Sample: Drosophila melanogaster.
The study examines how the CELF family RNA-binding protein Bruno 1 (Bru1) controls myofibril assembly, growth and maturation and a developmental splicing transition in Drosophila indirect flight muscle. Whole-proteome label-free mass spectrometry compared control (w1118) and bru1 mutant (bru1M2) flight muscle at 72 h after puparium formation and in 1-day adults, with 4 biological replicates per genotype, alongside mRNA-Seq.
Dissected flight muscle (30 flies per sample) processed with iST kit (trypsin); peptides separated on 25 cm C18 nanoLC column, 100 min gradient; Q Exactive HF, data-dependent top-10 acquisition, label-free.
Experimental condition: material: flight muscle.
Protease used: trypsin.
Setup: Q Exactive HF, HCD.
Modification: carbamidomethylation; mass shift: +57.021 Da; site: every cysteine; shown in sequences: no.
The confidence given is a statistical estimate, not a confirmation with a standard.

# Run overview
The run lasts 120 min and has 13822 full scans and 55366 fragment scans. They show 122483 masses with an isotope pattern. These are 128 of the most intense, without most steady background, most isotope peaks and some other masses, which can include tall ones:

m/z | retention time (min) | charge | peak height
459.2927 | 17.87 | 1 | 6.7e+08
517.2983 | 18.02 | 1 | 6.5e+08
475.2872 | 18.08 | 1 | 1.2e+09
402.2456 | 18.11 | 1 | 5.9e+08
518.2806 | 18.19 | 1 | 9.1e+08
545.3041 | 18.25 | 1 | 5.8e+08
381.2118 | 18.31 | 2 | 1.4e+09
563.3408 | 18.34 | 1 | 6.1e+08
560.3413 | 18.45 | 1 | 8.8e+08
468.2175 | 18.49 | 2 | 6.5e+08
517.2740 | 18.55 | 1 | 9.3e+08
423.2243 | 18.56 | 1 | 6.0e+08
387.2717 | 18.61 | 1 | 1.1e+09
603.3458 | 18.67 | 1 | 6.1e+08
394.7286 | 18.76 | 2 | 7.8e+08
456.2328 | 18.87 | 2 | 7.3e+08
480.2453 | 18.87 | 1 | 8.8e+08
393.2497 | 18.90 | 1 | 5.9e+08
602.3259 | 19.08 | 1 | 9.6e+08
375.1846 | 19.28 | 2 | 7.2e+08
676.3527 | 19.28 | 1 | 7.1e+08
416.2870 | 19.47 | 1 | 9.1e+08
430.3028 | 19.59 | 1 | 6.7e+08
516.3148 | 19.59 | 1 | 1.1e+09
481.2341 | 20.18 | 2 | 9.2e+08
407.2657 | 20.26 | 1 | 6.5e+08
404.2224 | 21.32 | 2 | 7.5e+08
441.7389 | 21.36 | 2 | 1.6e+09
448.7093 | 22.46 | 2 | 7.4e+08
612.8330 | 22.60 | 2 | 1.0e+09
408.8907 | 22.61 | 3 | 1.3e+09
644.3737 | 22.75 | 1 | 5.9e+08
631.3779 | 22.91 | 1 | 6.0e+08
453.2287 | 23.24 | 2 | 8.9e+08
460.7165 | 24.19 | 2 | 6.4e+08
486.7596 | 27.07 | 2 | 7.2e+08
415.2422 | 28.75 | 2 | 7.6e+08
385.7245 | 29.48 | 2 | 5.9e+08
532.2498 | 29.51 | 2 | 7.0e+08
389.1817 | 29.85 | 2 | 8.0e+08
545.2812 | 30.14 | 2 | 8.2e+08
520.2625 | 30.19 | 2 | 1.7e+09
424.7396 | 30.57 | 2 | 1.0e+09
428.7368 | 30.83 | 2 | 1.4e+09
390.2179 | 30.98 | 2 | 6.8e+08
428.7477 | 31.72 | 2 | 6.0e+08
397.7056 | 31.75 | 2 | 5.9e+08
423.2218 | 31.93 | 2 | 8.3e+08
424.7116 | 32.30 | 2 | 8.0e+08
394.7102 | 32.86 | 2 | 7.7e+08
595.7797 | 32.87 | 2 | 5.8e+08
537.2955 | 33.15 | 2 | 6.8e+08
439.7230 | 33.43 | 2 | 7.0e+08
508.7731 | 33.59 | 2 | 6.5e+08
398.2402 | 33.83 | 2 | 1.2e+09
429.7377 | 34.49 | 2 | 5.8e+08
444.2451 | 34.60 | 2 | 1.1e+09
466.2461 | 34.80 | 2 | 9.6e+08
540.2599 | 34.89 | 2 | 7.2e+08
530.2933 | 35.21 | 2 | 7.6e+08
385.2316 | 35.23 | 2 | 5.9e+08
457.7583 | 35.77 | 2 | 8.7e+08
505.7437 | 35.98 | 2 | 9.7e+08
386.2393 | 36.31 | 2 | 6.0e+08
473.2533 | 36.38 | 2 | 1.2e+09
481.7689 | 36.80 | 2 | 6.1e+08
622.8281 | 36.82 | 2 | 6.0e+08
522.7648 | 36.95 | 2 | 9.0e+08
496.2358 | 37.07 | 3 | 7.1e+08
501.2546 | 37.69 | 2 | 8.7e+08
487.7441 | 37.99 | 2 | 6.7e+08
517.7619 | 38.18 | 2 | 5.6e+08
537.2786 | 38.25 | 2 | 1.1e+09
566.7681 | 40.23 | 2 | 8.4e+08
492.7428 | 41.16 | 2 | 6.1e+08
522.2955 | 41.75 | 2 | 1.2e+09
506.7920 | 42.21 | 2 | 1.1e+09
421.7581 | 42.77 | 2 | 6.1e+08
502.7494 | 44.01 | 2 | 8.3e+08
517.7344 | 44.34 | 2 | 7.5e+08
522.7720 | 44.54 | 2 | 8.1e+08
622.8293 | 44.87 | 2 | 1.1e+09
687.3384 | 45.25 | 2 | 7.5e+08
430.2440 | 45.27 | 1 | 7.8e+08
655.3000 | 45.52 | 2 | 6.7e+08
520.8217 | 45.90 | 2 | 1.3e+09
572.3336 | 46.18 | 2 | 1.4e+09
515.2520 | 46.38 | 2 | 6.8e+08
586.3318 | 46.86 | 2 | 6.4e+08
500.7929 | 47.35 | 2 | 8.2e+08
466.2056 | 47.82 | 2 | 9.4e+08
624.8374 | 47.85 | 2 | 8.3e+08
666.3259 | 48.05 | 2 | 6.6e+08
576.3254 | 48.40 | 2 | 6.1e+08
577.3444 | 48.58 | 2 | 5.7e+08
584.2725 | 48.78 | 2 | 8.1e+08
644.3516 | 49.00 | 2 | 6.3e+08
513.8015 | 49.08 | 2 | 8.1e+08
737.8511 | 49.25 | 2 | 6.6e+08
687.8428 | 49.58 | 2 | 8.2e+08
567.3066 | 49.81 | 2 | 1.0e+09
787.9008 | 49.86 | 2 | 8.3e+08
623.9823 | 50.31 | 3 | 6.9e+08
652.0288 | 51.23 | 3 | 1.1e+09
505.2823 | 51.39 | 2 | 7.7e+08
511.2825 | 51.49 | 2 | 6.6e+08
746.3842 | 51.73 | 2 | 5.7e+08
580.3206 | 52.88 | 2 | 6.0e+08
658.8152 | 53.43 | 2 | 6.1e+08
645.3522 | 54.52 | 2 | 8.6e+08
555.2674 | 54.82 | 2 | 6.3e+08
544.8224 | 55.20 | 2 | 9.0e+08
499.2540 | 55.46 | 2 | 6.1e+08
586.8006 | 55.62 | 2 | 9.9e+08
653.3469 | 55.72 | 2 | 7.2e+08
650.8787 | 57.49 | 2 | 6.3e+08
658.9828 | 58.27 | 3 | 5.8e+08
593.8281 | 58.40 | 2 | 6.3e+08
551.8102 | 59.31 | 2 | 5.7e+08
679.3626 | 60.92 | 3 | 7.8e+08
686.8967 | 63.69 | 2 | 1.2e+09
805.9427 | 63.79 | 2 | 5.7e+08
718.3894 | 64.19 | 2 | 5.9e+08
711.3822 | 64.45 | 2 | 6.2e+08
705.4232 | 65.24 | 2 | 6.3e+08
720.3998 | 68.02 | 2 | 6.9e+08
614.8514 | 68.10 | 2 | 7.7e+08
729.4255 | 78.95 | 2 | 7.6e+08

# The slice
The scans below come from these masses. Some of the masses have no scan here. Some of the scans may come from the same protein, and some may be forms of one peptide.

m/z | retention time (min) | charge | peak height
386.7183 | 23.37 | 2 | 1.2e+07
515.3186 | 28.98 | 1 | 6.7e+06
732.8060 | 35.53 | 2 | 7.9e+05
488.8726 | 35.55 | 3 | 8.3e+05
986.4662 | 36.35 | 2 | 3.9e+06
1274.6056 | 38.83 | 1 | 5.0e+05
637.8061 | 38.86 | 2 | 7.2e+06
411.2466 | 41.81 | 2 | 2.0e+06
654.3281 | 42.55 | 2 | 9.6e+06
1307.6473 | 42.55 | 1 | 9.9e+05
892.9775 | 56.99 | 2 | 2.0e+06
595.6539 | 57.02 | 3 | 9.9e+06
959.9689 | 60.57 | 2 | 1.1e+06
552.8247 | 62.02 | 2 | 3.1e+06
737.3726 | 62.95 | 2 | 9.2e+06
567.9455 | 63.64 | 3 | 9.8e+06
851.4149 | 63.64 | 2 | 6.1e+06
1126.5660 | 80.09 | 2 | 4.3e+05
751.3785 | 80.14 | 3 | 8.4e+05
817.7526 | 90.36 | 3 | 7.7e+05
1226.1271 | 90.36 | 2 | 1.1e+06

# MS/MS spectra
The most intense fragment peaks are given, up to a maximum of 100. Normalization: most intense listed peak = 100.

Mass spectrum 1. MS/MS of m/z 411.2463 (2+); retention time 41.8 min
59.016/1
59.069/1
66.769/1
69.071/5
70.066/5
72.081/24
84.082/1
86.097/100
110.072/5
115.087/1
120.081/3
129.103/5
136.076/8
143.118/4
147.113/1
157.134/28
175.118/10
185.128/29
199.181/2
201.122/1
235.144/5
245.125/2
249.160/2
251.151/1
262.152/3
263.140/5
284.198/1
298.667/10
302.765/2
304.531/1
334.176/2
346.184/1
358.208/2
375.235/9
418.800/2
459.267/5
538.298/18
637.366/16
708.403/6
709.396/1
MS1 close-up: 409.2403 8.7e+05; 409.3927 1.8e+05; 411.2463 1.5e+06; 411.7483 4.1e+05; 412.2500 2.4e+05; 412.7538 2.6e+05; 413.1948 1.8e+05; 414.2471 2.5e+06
Peak annotations:
86.10 → Imm-L/I
185.13 → b2
157.13 → a2
72.08 → Imm-V
538.30 → y4
637.37 → y5
175.12 → y1
375.24 → y3
136.08 → Imm-Y
708.40 → y6
235.14 → internal VY-28
263.14 → internal VY
262.15 → y2
334.18 → internal AVY
245.13 → y2-17
358.21 → y3-17
201.12 → internal LS
284.20 → b3
Sequences that fit: {"IAVYLSR": "99%"}
Source protein: Ryanodine receptor (RyR, Q24498)

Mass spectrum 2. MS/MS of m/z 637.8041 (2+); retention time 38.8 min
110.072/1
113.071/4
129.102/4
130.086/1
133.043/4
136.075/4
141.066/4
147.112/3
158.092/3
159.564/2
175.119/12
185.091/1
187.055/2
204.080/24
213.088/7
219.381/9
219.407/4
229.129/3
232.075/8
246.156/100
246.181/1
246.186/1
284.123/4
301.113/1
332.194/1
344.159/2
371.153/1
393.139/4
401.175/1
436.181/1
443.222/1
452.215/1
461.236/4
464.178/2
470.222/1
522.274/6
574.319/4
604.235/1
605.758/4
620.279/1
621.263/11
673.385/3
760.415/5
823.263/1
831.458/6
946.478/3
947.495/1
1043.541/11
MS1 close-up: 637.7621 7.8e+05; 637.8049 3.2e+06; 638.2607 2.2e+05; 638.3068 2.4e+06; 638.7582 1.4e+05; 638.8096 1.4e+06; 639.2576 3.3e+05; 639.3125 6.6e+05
Peak annotations:
204.08 → a2
1043.54 → y10
232.08 → b2
831.46 → y8
522.27 → y10^2+
760.42 → y7
133.04 → a1
574.32 → y5
129.10 → y1-18
461.24 → y4
284.12 → internal APD
946.48 → y9
673.39 → y6
147.11 → y1
470.22 → internal PDASV
130.09 → y1-17
443.22 → y4-18
332.19 → y3
371.15 → internal PDAS
Sequences that fit: {"CAPDASVIEQGK": "99%"}
Source protein: Ryanodine receptor (RyR, Q24498)

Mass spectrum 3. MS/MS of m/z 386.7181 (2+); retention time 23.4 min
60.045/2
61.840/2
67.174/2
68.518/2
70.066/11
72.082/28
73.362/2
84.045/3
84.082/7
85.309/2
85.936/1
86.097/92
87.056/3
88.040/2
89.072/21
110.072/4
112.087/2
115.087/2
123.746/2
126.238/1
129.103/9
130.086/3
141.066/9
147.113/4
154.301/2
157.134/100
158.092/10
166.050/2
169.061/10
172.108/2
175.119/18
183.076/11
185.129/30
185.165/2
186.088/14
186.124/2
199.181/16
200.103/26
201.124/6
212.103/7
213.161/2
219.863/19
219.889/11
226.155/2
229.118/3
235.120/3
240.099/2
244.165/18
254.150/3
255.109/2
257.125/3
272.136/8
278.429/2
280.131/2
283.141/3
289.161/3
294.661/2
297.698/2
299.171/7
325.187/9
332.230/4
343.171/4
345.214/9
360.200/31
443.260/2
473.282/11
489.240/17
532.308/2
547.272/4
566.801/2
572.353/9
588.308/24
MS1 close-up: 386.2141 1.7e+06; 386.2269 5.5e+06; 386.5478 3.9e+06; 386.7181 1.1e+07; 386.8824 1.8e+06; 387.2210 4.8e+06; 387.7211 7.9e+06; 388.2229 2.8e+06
Peak annotations:
157.13 → a2
86.10 → Imm-L/I
360.20 → y3
185.13 → b2
72.08 → Imm-V
588.31 → y5
175.12 → y1
489.24 → y4
186.09 → internal AN
158.09 → y1-17
272.14 → y2-17
201.12 → internal VE-28
343.17 → y3-17
84.05 → Imm-E-18
229.12 → internal VE
87.06 → Imm-N
289.16 → y2
213.16 → internal IV
185.17 → internal IV-28
112.09 → Imm-R-17
294.66 → y5^2+
Sequences that fit: {"AIVEANR": "95%"}
Source protein: Ryanodine receptor (RyR, Q24498)

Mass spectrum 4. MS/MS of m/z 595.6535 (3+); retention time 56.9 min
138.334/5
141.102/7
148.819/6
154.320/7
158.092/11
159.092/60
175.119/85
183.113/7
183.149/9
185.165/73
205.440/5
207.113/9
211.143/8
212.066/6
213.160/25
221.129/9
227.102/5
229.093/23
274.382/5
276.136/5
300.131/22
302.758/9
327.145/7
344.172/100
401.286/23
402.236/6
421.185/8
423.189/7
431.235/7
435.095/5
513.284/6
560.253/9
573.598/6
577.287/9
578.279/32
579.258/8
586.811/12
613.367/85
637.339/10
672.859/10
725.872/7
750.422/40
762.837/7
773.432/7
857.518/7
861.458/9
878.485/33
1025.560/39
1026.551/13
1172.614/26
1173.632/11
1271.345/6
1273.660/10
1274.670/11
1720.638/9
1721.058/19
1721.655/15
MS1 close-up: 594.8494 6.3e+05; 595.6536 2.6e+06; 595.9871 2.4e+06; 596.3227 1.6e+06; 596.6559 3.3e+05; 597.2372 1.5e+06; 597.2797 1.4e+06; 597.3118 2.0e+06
Peak annotations:
613.37 → y5
175.12 → y1
185.17 → a2
750.42 → y6
1025.56 → y8
878.49 → y7
578.28 → b10-17^2+
1172.61 → y9
213.16 → b2
229.09 → internal NN
401.29 → y3
300.13 → internal NNA
586.81 → y9^2+
1274.67 → y10 isotope
158.09 → y1-17
672.86 → y11^2+
1273.66 → y10
637.34 → y10^2+
861.46 → y7-17
431.24 → y7-17^2+
513.28 → y8^2+
276.14 → internal FQ
Sequences that fit: {"LVNNATFFQHPDLIR": "99%"}
Source protein: Ryanodine receptor (RyR, Q24498)

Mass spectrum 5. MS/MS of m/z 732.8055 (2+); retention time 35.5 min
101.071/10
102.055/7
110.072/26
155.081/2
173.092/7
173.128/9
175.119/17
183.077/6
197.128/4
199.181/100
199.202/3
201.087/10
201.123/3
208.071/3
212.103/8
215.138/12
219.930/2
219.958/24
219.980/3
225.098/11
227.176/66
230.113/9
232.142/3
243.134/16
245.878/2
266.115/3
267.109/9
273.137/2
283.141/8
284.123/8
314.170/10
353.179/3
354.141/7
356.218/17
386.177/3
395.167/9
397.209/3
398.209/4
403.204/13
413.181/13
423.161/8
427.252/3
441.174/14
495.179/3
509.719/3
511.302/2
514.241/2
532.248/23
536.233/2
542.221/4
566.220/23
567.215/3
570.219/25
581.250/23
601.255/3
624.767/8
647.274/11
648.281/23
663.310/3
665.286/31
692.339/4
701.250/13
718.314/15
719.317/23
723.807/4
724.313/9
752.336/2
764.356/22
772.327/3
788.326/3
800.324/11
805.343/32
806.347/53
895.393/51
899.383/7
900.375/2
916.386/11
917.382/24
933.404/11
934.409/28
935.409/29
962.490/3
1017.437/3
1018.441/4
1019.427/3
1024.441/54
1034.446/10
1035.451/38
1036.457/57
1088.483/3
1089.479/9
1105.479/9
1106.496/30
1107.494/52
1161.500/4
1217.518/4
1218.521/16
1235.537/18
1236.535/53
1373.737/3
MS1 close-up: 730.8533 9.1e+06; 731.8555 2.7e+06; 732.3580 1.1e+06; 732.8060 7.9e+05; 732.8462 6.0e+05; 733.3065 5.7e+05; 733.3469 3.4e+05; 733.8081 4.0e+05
Peak annotations:
1024.44 → y8
895.39 → y7
665.29 → y5
110.07 → Imm-H
570.22 → b5
566.22 → y4
581.25 → y9^2+
764.36 → y6
175.12 → y1
441.17 → b4
701.25 → b6
413.18 → a4
800.32 → b7
624.77 → y10^2+
423.16 → b4-18
354.14 → internal SHE
899.38 → b8
102.06 → Imm-E
1161.50 → y9
542.22 → a5
723.81 → parent-18^2+
495.18 → y3
772.33 → a7
Sequences that fit: {"DTSHEMVVACCR": "99%"}
Source protein: Ryanodine receptor (RyR, Q24498)

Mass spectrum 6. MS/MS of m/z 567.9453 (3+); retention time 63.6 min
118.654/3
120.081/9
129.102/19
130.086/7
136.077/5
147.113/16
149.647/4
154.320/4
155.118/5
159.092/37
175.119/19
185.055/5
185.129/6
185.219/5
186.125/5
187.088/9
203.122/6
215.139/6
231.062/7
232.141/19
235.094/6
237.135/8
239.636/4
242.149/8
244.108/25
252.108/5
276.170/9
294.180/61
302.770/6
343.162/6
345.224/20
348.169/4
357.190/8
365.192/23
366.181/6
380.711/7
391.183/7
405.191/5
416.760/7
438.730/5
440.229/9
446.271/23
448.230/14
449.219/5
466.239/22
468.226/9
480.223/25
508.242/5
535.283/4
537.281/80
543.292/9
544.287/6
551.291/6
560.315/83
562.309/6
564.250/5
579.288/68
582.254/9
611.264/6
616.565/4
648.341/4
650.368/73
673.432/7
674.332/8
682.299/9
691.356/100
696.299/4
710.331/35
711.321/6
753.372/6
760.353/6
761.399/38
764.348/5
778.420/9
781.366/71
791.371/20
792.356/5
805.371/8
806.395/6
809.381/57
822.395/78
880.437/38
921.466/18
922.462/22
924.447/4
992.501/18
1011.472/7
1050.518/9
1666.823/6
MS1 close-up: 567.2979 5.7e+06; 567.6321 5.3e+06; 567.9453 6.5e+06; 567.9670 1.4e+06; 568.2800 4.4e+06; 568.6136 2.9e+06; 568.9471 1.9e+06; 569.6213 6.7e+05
Peak annotations:
691.36 → y6
560.32 → y5
822.40 → y7
781.37 → b7
579.29 → b5
880.44 → b8
710.33 → b6
480.22 → b4
446.27 → y4
345.22 → y3
232.14 → y2
175.12 → y1
992.50 → y9
921.47 → y8
543.29 → y5-17
674.33 → y6-17
237.14 → b2
805.37 → y7-17
1011.47 → b9
391.18 → b7^2+
343.16 → internal ENV
753.37 → a7
366.18 → b3
215.14 → internal TL
551.29 → a5
348.17 → b3-18
Sequences that fit: {"VHENVMAVMMNTLGR": "99%"}
Source protein: Ryanodine receptor (RyR, Q24498)

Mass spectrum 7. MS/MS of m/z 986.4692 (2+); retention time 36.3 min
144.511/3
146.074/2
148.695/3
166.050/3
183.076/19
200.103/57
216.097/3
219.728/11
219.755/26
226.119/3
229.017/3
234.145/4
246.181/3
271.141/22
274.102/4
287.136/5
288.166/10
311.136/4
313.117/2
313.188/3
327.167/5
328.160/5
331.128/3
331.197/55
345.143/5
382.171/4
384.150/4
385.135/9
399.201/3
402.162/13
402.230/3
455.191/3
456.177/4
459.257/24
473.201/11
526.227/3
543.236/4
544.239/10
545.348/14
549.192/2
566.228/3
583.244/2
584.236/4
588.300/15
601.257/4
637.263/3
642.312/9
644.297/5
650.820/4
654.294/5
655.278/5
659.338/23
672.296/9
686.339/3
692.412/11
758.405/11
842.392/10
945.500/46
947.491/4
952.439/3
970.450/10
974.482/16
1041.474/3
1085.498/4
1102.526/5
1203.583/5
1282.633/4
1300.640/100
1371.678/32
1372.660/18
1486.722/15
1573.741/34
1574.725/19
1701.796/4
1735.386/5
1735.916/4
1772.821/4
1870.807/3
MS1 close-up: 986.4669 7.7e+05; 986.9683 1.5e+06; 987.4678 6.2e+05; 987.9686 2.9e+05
Peak annotations:
1300.64 → y13
200.10 → b2
331.20 → y3
1573.74 → y16
1371.68 → y14
459.26 → y5
659.34 → y7
271.14 → b3
183.08 → b2-17
974.48 → y10
588.30 → y6
402.16 → internal AQSD
758.41 → y8
842.39 → y17-18^2+
672.30 → b7
642.31 → y7-17
644.30 → a7
327.17 → internal PTQ
328.16 → internal QAQ
1203.58 → y12
345.14 → internal QSE
287.14 → internal AQS
1282.63 → y13-18
1085.50 → b11
601.26 → b6
1772.82 → y18
650.82 → y13^2+
234.15 → y2
382.17 → b4-17
274.10 → internal SDA
584.24 → b6-17
1701.80 → y17
399.20 → b4
226.12 → internal GAP
686.34 → y14^2+
402.23 → y4
331.13 → internal QSD
216.10 → internal QS
313.19 → y3-18
313.12 → internal QSD-18
583.24 → b6-18
Sequences that fit: {"AQAQSDAPTQSEVAEGAPSK": "99%"}
Source protein: Ryanodine receptor (RyR, Q24498)

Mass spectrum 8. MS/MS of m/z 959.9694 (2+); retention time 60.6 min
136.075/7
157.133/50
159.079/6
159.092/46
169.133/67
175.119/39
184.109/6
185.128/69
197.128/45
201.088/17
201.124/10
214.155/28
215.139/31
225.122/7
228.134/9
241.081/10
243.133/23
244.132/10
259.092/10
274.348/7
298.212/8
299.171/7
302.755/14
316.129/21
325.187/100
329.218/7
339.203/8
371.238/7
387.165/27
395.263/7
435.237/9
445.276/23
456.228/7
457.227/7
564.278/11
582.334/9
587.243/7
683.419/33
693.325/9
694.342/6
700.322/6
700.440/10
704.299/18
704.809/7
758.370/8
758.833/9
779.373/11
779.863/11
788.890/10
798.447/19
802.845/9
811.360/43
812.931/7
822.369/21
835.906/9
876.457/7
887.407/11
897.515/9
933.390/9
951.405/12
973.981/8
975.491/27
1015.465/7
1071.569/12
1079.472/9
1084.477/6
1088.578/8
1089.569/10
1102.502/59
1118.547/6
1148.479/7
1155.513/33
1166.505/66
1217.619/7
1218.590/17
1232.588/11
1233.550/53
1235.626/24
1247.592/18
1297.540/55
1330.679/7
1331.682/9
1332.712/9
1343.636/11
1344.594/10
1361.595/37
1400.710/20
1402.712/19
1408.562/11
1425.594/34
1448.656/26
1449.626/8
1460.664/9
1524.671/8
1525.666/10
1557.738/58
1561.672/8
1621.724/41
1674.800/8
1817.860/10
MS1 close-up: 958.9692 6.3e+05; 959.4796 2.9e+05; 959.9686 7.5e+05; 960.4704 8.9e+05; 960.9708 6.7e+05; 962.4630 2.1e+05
Peak annotations:
325.19 → internal PVQ
185.13 → b2
1166.51 → y9
1102.50 → y9-64
1297.54 → y10
157.13 → a2
811.36 → y13^2+
1621.72 → y13
175.12 → y1
1361.60 → y11-64
1425.59 → y11
822.37 → y6
704.30 → y11-18^2+
951.41 → y7
1408.56 → y11-17
564.28 → y4
887.41 → y7-64
1525.67 → y12 isotope
435.24 → y3
933.39 → y7-18
1460.66 → y12-64
1079.47 → y8
802.85 → y13-17^2+
693.33 → y5
1524.67 → y12
758.37 → y6-64
298.21 → b3
1015.47 → y8-64
456.23 → internal PVQM
395.26 → b4
1148.48 → y9-18
371.24 → y3-64
Sequences that fit: {"ALLPVQMSQEEEELM[Oxidation]R": "99%"}
Source protein: Ryanodine receptor (RyR, Q24498)

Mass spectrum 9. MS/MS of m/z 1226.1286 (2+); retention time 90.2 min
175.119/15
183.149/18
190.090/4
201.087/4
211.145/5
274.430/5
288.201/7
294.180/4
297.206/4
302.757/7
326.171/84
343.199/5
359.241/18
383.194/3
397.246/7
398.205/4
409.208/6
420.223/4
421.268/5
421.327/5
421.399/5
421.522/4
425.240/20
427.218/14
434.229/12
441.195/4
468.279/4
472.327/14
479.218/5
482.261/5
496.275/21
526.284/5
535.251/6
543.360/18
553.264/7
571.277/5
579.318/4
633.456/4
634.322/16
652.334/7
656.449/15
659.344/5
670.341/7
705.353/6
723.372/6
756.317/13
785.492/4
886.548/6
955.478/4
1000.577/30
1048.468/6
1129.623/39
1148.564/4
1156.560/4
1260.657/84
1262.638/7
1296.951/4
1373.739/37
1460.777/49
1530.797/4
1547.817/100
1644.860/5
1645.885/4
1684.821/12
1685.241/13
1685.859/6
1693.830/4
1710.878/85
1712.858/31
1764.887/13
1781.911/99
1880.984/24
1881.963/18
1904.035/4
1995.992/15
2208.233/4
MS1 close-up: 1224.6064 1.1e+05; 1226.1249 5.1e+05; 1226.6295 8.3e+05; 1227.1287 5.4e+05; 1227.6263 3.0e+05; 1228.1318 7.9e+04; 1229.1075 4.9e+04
Peak annotations:
1547.82 → y14
1781.91 → y16
1710.88 → y15
326.17 → internal PLD
1260.66 → y11
1460.78 → y13
1129.62 → y10
1373.74 → y12
1000.58 → y9
1880.98 → y17
496.28 → internal PLDVA
425.24 → internal PLDV
359.24 → y3
183.15 → internal PL-28
543.36 → y5
656.45 → y6
1995.99 → y18
175.12 → y1
427.22 → internal TPLD
472.33 → y4
1764.89 → y16-17
670.34 → b7
652.33 → b7-18
288.20 → y2
553.26 → b6-18
723.37 → b8-18
886.55 → y8
211.15 → internal PL
659.34 → internal PLDVAY
571.28 → b6
1693.83 → y15-17
785.49 → y7
1530.80 → y14-17
Sequences that fit: {"GSTPLDVAYSSLMENTELALALR": "99%"}
Source protein: Ryanodine receptor (RyR, Q24498)

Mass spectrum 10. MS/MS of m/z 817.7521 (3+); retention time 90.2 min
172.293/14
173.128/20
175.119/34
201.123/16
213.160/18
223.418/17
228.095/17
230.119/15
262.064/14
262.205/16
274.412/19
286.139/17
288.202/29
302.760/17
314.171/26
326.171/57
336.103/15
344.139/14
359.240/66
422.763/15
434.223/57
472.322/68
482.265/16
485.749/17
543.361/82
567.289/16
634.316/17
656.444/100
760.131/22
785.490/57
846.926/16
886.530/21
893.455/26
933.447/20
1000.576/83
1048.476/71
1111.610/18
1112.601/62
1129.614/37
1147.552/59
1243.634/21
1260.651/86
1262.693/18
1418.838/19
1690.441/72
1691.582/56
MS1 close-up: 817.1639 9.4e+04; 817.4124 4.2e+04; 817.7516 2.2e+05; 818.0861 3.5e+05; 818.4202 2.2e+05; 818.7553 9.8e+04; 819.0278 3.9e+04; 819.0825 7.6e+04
The same neutral mass as scan 9, at another charge and at about the same time. Shared peaks include that scan's y4, y5, y6, y7, y8, y9, y10 and y11.
Peak annotations:
656.44 → y6
1260.65 → y11
1000.58 → y9
543.36 → y5
472.32 → y4
359.24 → y3
1112.60 → y10-17
785.49 → y7
326.17 → internal PLD
1129.61 → y10
175.12 → y1
288.20 → y2
314.17 → internal ELA
1243.63 → y11-17
886.53 → y8
173.13 → internal SL-28
1111.61 → y10-18
228.10 → b3-18
286.14 → internal STP
201.12 → internal SL
846.93 → y15-18^2+
Sequences that fit: {"GSTPLDVAYSSLMENTELALALR": "99%"}
Source protein: Ryanodine receptor (RyR, Q24498)

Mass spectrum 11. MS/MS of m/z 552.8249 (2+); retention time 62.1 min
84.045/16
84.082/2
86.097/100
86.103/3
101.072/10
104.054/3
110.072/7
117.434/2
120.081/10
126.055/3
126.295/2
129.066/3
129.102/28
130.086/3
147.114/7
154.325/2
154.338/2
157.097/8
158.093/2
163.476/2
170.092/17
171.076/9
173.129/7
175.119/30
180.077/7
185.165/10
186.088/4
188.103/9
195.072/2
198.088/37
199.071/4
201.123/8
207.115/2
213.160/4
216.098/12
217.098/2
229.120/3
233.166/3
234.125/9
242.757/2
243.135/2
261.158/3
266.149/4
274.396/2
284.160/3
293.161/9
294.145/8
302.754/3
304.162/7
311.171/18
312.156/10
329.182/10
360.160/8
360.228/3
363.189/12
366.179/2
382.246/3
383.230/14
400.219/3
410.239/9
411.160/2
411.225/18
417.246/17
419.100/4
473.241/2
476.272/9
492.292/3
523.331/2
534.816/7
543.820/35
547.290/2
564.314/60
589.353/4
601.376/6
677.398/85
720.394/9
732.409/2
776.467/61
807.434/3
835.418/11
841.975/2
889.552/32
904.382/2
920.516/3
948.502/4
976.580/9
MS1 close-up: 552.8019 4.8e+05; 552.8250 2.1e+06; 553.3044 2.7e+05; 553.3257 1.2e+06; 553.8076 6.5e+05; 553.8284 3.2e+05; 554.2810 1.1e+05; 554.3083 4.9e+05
Peak annotations:
86.10 → Imm-L/I
677.40 → y5
776.47 → y6
564.31 → y4
198.09 → b2-18
543.82 → parent-18^2+
889.55 → y7
175.12 → y1
411.23 → b4-17
311.17 → b3-18
417.25 → y3
84.05 → Imm-E-18
216.10 → b2
120.08 → Imm-F
185.17 → internal IV-28
329.18 → b3
101.07 → a1
312.16 → b3-17
976.58 → y8
188.10 → a2
410.24 → b4-18
201.12 → internal SI
173.13 → internal SI-28
304.16 → y2
213.16 → internal IV
199.07 → b2-17
261.16 → internal LF
233.17 → internal LF-28
360.23 → internal VLF
400.22 → y3-17
243.14 → internal LE
547.29 → y4-17
158.09 → y1-17
Sequences that fit: {"QSIVLFLER": "99%"}
Source protein: Ryanodine receptor (RyR, Q24498)

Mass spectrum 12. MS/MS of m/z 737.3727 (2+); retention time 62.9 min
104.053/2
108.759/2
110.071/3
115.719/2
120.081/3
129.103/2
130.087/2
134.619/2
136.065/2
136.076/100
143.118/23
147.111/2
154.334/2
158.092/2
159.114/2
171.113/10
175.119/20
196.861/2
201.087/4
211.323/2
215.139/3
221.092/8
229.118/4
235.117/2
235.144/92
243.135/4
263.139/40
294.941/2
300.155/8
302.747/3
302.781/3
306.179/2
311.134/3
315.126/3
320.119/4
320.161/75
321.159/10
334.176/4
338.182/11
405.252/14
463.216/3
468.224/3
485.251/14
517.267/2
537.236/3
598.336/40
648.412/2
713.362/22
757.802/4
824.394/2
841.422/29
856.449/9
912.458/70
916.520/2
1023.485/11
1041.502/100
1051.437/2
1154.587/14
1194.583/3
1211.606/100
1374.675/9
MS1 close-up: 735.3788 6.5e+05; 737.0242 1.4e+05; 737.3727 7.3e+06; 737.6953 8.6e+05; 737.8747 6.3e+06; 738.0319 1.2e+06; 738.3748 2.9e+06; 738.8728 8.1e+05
Peak annotations:
1211.61 → y10
1041.50 → y8
136.08 → Imm-Y
235.14 → a2
320.16 → b3
912.46 → y7
263.14 → b2
598.34 → y4
841.42 → y6
143.12 → internal GI-28
713.36 → y5
175.12 → y1
485.25 → y3
1154.59 → y9
1023.49 → y8-18
338.18 → y2
171.11 → internal GI
321.16 → y2-17
1374.68 → y11
221.09 → internal YG
300.16 → internal GIE
243.14 → internal IE
201.09 → internal EA
229.12 → internal DL
334.18 → internal YGI
120.08 → Imm-F
215.14 → internal IE-28
463.22 → internal YGIE
1194.58 → y10-17
468.22 → y3-17
824.39 → y6-17
158.09 → y1-17
Sequences that fit: {"VYGIEAQDLFYR": "99%"}
Source protein: Ryanodine receptor (RyR, Q24498)

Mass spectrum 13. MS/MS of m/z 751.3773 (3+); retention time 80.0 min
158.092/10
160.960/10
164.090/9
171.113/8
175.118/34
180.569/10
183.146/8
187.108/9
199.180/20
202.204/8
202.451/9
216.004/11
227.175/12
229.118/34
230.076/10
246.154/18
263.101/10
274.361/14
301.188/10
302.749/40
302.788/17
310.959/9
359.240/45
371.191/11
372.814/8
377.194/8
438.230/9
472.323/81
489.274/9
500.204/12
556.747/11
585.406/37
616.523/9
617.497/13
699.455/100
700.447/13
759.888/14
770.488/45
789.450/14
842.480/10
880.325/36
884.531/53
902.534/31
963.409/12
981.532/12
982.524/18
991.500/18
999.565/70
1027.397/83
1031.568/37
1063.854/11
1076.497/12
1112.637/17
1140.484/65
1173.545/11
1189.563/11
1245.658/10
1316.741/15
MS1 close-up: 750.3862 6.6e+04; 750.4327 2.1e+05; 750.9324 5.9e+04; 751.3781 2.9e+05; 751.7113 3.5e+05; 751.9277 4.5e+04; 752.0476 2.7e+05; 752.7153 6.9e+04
Peak annotations:
699.46 → y6
1027.40 → b8
472.32 → y4
999.57 → y9
1140.48 → b9
884.53 → y8
770.49 → y7
359.24 → y3
585.41 → y5
880.33 → b7
229.12 → internal LD
175.12 → y1
199.18 → internal LL-28
246.15 → y2
982.52 → y9-17
1112.64 → y10
227.18 → internal LL
981.53 → y9-18
1189.56 → b10-64
230.08 → internal DN
158.09 → y1-17
263.10 → internal FD
489.27 → internal DFLL
Sequences that fit: {"AM[Oxidation]FDHFDFLLDNANILLAR": "99%"}
Source protein: Ryanodine receptor (RyR, Q24498)

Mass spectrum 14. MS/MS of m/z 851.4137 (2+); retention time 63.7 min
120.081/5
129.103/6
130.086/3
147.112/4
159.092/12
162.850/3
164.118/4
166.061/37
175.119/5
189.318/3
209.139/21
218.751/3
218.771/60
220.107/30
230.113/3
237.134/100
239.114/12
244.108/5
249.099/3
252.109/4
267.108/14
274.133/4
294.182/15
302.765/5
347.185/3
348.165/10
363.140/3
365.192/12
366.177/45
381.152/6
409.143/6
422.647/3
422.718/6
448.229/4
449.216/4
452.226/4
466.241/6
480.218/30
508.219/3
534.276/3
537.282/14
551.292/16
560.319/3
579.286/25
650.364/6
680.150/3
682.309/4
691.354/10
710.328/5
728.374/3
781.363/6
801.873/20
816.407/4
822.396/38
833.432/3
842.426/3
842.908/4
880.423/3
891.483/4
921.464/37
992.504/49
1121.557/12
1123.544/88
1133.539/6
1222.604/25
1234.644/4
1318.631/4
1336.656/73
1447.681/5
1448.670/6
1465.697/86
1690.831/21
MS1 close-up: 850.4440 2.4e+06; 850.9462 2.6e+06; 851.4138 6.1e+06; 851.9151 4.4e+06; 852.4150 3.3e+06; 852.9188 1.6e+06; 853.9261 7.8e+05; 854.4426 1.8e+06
Same neutral mass as scan 6, at another charge and at about the same time. The peaks in common include scan 6's b7, b8, y1, y5, y6, y7, y8 and y9.
Peak annotations:
237.13 → b2
1123.54 → y10
1465.70 → y13
1336.66 → y12
992.50 → y9
366.18 → b3
822.40 → y7
921.46 → y8
480.22 → b4
579.29 → b5
1222.60 → y11
209.14 → a2
801.87 → y14^2+
551.29 → a5
267.11 → internal HE
239.11 → internal HE-28
691.35 → y6
348.17 → b3-18
781.36 → b7
381.15 → internal HEN
1448.67 → y13-17
710.33 → b6
175.12 → y1
1447.68 → y13-18
842.91 → parent-17^2+
452.23 → y8-18^2+
1318.63 → y12-18
880.42 → b8
560.32 → y5
249.10 → internal HE-18
363.14 → internal HEN-18
Sequences that fit: {"VHENVMAVMMNTLGR": "99%"}
Source protein: Ryanodine receptor (RyR, Q24498)

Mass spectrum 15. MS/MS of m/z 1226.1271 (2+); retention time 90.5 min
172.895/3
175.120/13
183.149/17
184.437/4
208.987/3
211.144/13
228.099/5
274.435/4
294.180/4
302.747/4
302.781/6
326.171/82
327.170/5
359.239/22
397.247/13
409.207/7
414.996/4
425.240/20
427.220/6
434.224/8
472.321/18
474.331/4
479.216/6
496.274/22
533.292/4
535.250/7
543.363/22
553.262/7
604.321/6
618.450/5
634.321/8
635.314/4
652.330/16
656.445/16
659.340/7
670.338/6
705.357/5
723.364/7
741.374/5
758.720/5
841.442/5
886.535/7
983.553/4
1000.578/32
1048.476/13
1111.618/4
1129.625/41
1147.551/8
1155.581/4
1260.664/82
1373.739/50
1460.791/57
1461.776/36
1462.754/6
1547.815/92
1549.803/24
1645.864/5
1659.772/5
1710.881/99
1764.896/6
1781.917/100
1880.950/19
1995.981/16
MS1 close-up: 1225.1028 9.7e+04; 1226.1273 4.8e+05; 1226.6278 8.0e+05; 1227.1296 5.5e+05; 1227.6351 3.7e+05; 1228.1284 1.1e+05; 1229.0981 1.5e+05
The same precursor as scan 9 and at about the same time. Shared peaks include scan 9's y11, y12, y13, y14, y15, y16, y17 and y18.
Peak annotations:
1781.92 → y16
1710.88 → y15
1547.82 → y14
326.17 → internal PLD
1260.66 → y11
1460.79 → y13
1373.74 → y12
1129.63 → y10
1000.58 → y9
359.24 → y3
496.27 → internal PLDVA
543.36 → y5
425.24 → internal PLDV
1880.95 → y17
472.32 → y4
183.15 → internal PL-28
1995.98 → y18
656.45 → y6
652.33 → b7-18
175.12 → y1
211.14 → internal PL
659.34 → internal PLDVAY
553.26 → b6-18
886.54 → y8
723.36 → b8-18
1764.90 → y16-17
427.22 → internal TPLD
670.34 → b7
741.37 → b8
228.10 → b3-18
983.55 → y9-17
1111.62 → y10-18
Sequences that fit: {"GSTPLDVAYSSLMENTELALALR": "99%"}
Source protein: Ryanodine receptor (RyR, Q24498)

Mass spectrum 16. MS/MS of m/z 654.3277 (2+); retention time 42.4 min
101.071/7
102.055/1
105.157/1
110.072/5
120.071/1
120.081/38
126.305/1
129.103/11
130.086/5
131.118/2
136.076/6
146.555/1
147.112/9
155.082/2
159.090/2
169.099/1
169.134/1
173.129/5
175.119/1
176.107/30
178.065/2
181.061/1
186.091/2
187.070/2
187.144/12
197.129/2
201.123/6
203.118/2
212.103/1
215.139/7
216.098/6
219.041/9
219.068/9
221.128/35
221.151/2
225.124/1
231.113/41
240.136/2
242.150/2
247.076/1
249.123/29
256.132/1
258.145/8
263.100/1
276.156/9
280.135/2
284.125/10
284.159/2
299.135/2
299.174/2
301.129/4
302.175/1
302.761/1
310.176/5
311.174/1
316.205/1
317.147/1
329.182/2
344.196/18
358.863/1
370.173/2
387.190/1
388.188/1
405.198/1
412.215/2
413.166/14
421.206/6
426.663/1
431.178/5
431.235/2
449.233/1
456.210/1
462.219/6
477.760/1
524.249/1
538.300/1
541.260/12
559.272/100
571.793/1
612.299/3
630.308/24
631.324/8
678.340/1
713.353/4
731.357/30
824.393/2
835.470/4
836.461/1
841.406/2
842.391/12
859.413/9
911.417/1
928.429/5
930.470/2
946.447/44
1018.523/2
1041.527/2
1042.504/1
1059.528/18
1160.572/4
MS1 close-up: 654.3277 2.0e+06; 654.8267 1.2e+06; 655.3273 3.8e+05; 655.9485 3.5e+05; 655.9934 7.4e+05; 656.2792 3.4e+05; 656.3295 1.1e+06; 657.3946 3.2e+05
Peak annotations:
559.27 → y5
946.45 → y9
231.11 → b2-18
120.08 → Imm-F
221.13 → a2
731.36 → y7
249.12 → b2
630.31 → y6
1059.53 → y10
344.20 → b3-18
413.17 → internal PGEE
187.14 → internal TL-28
541.26 → y5-18
842.39 → y8-17
129.10 → y1-18
284.13 → internal PGE
276.16 → y2
859.41 → y8
147.11 → y1
258.15 → y2-18
215.14 → internal TL
101.07 → Imm-Q
421.21 → y8-18^2+
201.12 → internal LS
462.22 → y4
216.10 → internal SQ
928.43 → y9-18
173.13 → internal LS-28
130.09 → y1-17
1160.57 → y11
612.30 → y6-18
299.14 → internal SQT-18
841.41 → y8-18
187.07 → internal GE
155.08 → internal PG
1041.53 → y10-18
197.13 → internal TL-18
329.18 → internal LSQ
387.19 → y3-18
317.15 → internal SQT
678.34 → b6
405.20 → y3
1042.50 → y10-17
169.10 → internal AP
102.06 → Imm-E
Sequences that fit: {"FTLSQTAPGEEK": "99%"}
Source protein: Ryanodine receptor (RyR, Q24498)

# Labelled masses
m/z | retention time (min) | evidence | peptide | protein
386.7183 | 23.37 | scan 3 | AIVEANR | RyR
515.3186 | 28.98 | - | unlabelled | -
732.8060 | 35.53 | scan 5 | DTSHEMVVACCR | RyR
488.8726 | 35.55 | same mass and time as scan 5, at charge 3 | DTSHEMVVACCR | RyR
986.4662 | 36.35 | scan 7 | AQAQSDAPTQSEVAEGAPSK | RyR
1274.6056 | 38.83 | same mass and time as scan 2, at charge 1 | CAPDASVIEQGK | RyR
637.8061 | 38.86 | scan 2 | CAPDASVIEQGK | RyR
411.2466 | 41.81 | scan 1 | IAVYLSR | RyR
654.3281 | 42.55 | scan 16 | FTLSQTAPGEEK | RyR
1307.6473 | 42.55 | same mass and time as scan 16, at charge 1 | FTLSQTAPGEEK | RyR
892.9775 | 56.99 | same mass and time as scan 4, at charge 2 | LVNNATFFQHPDLIR | RyR
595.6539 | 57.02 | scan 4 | LVNNATFFQHPDLIR | RyR
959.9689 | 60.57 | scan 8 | ALLPVQMSQEEEELM[Oxidation]R | RyR
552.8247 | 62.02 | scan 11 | QSIVLFLER | RyR
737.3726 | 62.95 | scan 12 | VYGIEAQDLFYR | RyR
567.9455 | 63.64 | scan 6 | VHENVMAVMMNTLGR | RyR
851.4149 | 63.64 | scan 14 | VHENVMAVMMNTLGR | RyR
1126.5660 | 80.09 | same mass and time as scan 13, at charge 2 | AM[Oxidation]FDHFDFLLDNANILLAR | RyR
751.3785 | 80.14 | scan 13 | AM[Oxidation]FDHFDFLLDNANILLAR | RyR
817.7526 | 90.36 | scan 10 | GSTPLDVAYSSLMENTELALALR | RyR
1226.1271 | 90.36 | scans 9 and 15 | GSTPLDVAYSSLMENTELALALR | RyR

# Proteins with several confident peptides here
- Scans 1, 2, 3, 4, 5, 6, 7, 8, 9, 10, 11, 12, 13, 14, 15 and 16: 13 peptides of Ryanodine receptor (RyR, Q24498). These scans cover residues 2231-2246, 2252-2266, 2270-2284, 2286-2305, 2308-2319, 2334-2352, 2357-2379, 2386-2392, 2466-2472, 2530-2541, 2568-2579 and 2594-2614 of its 5127 residues.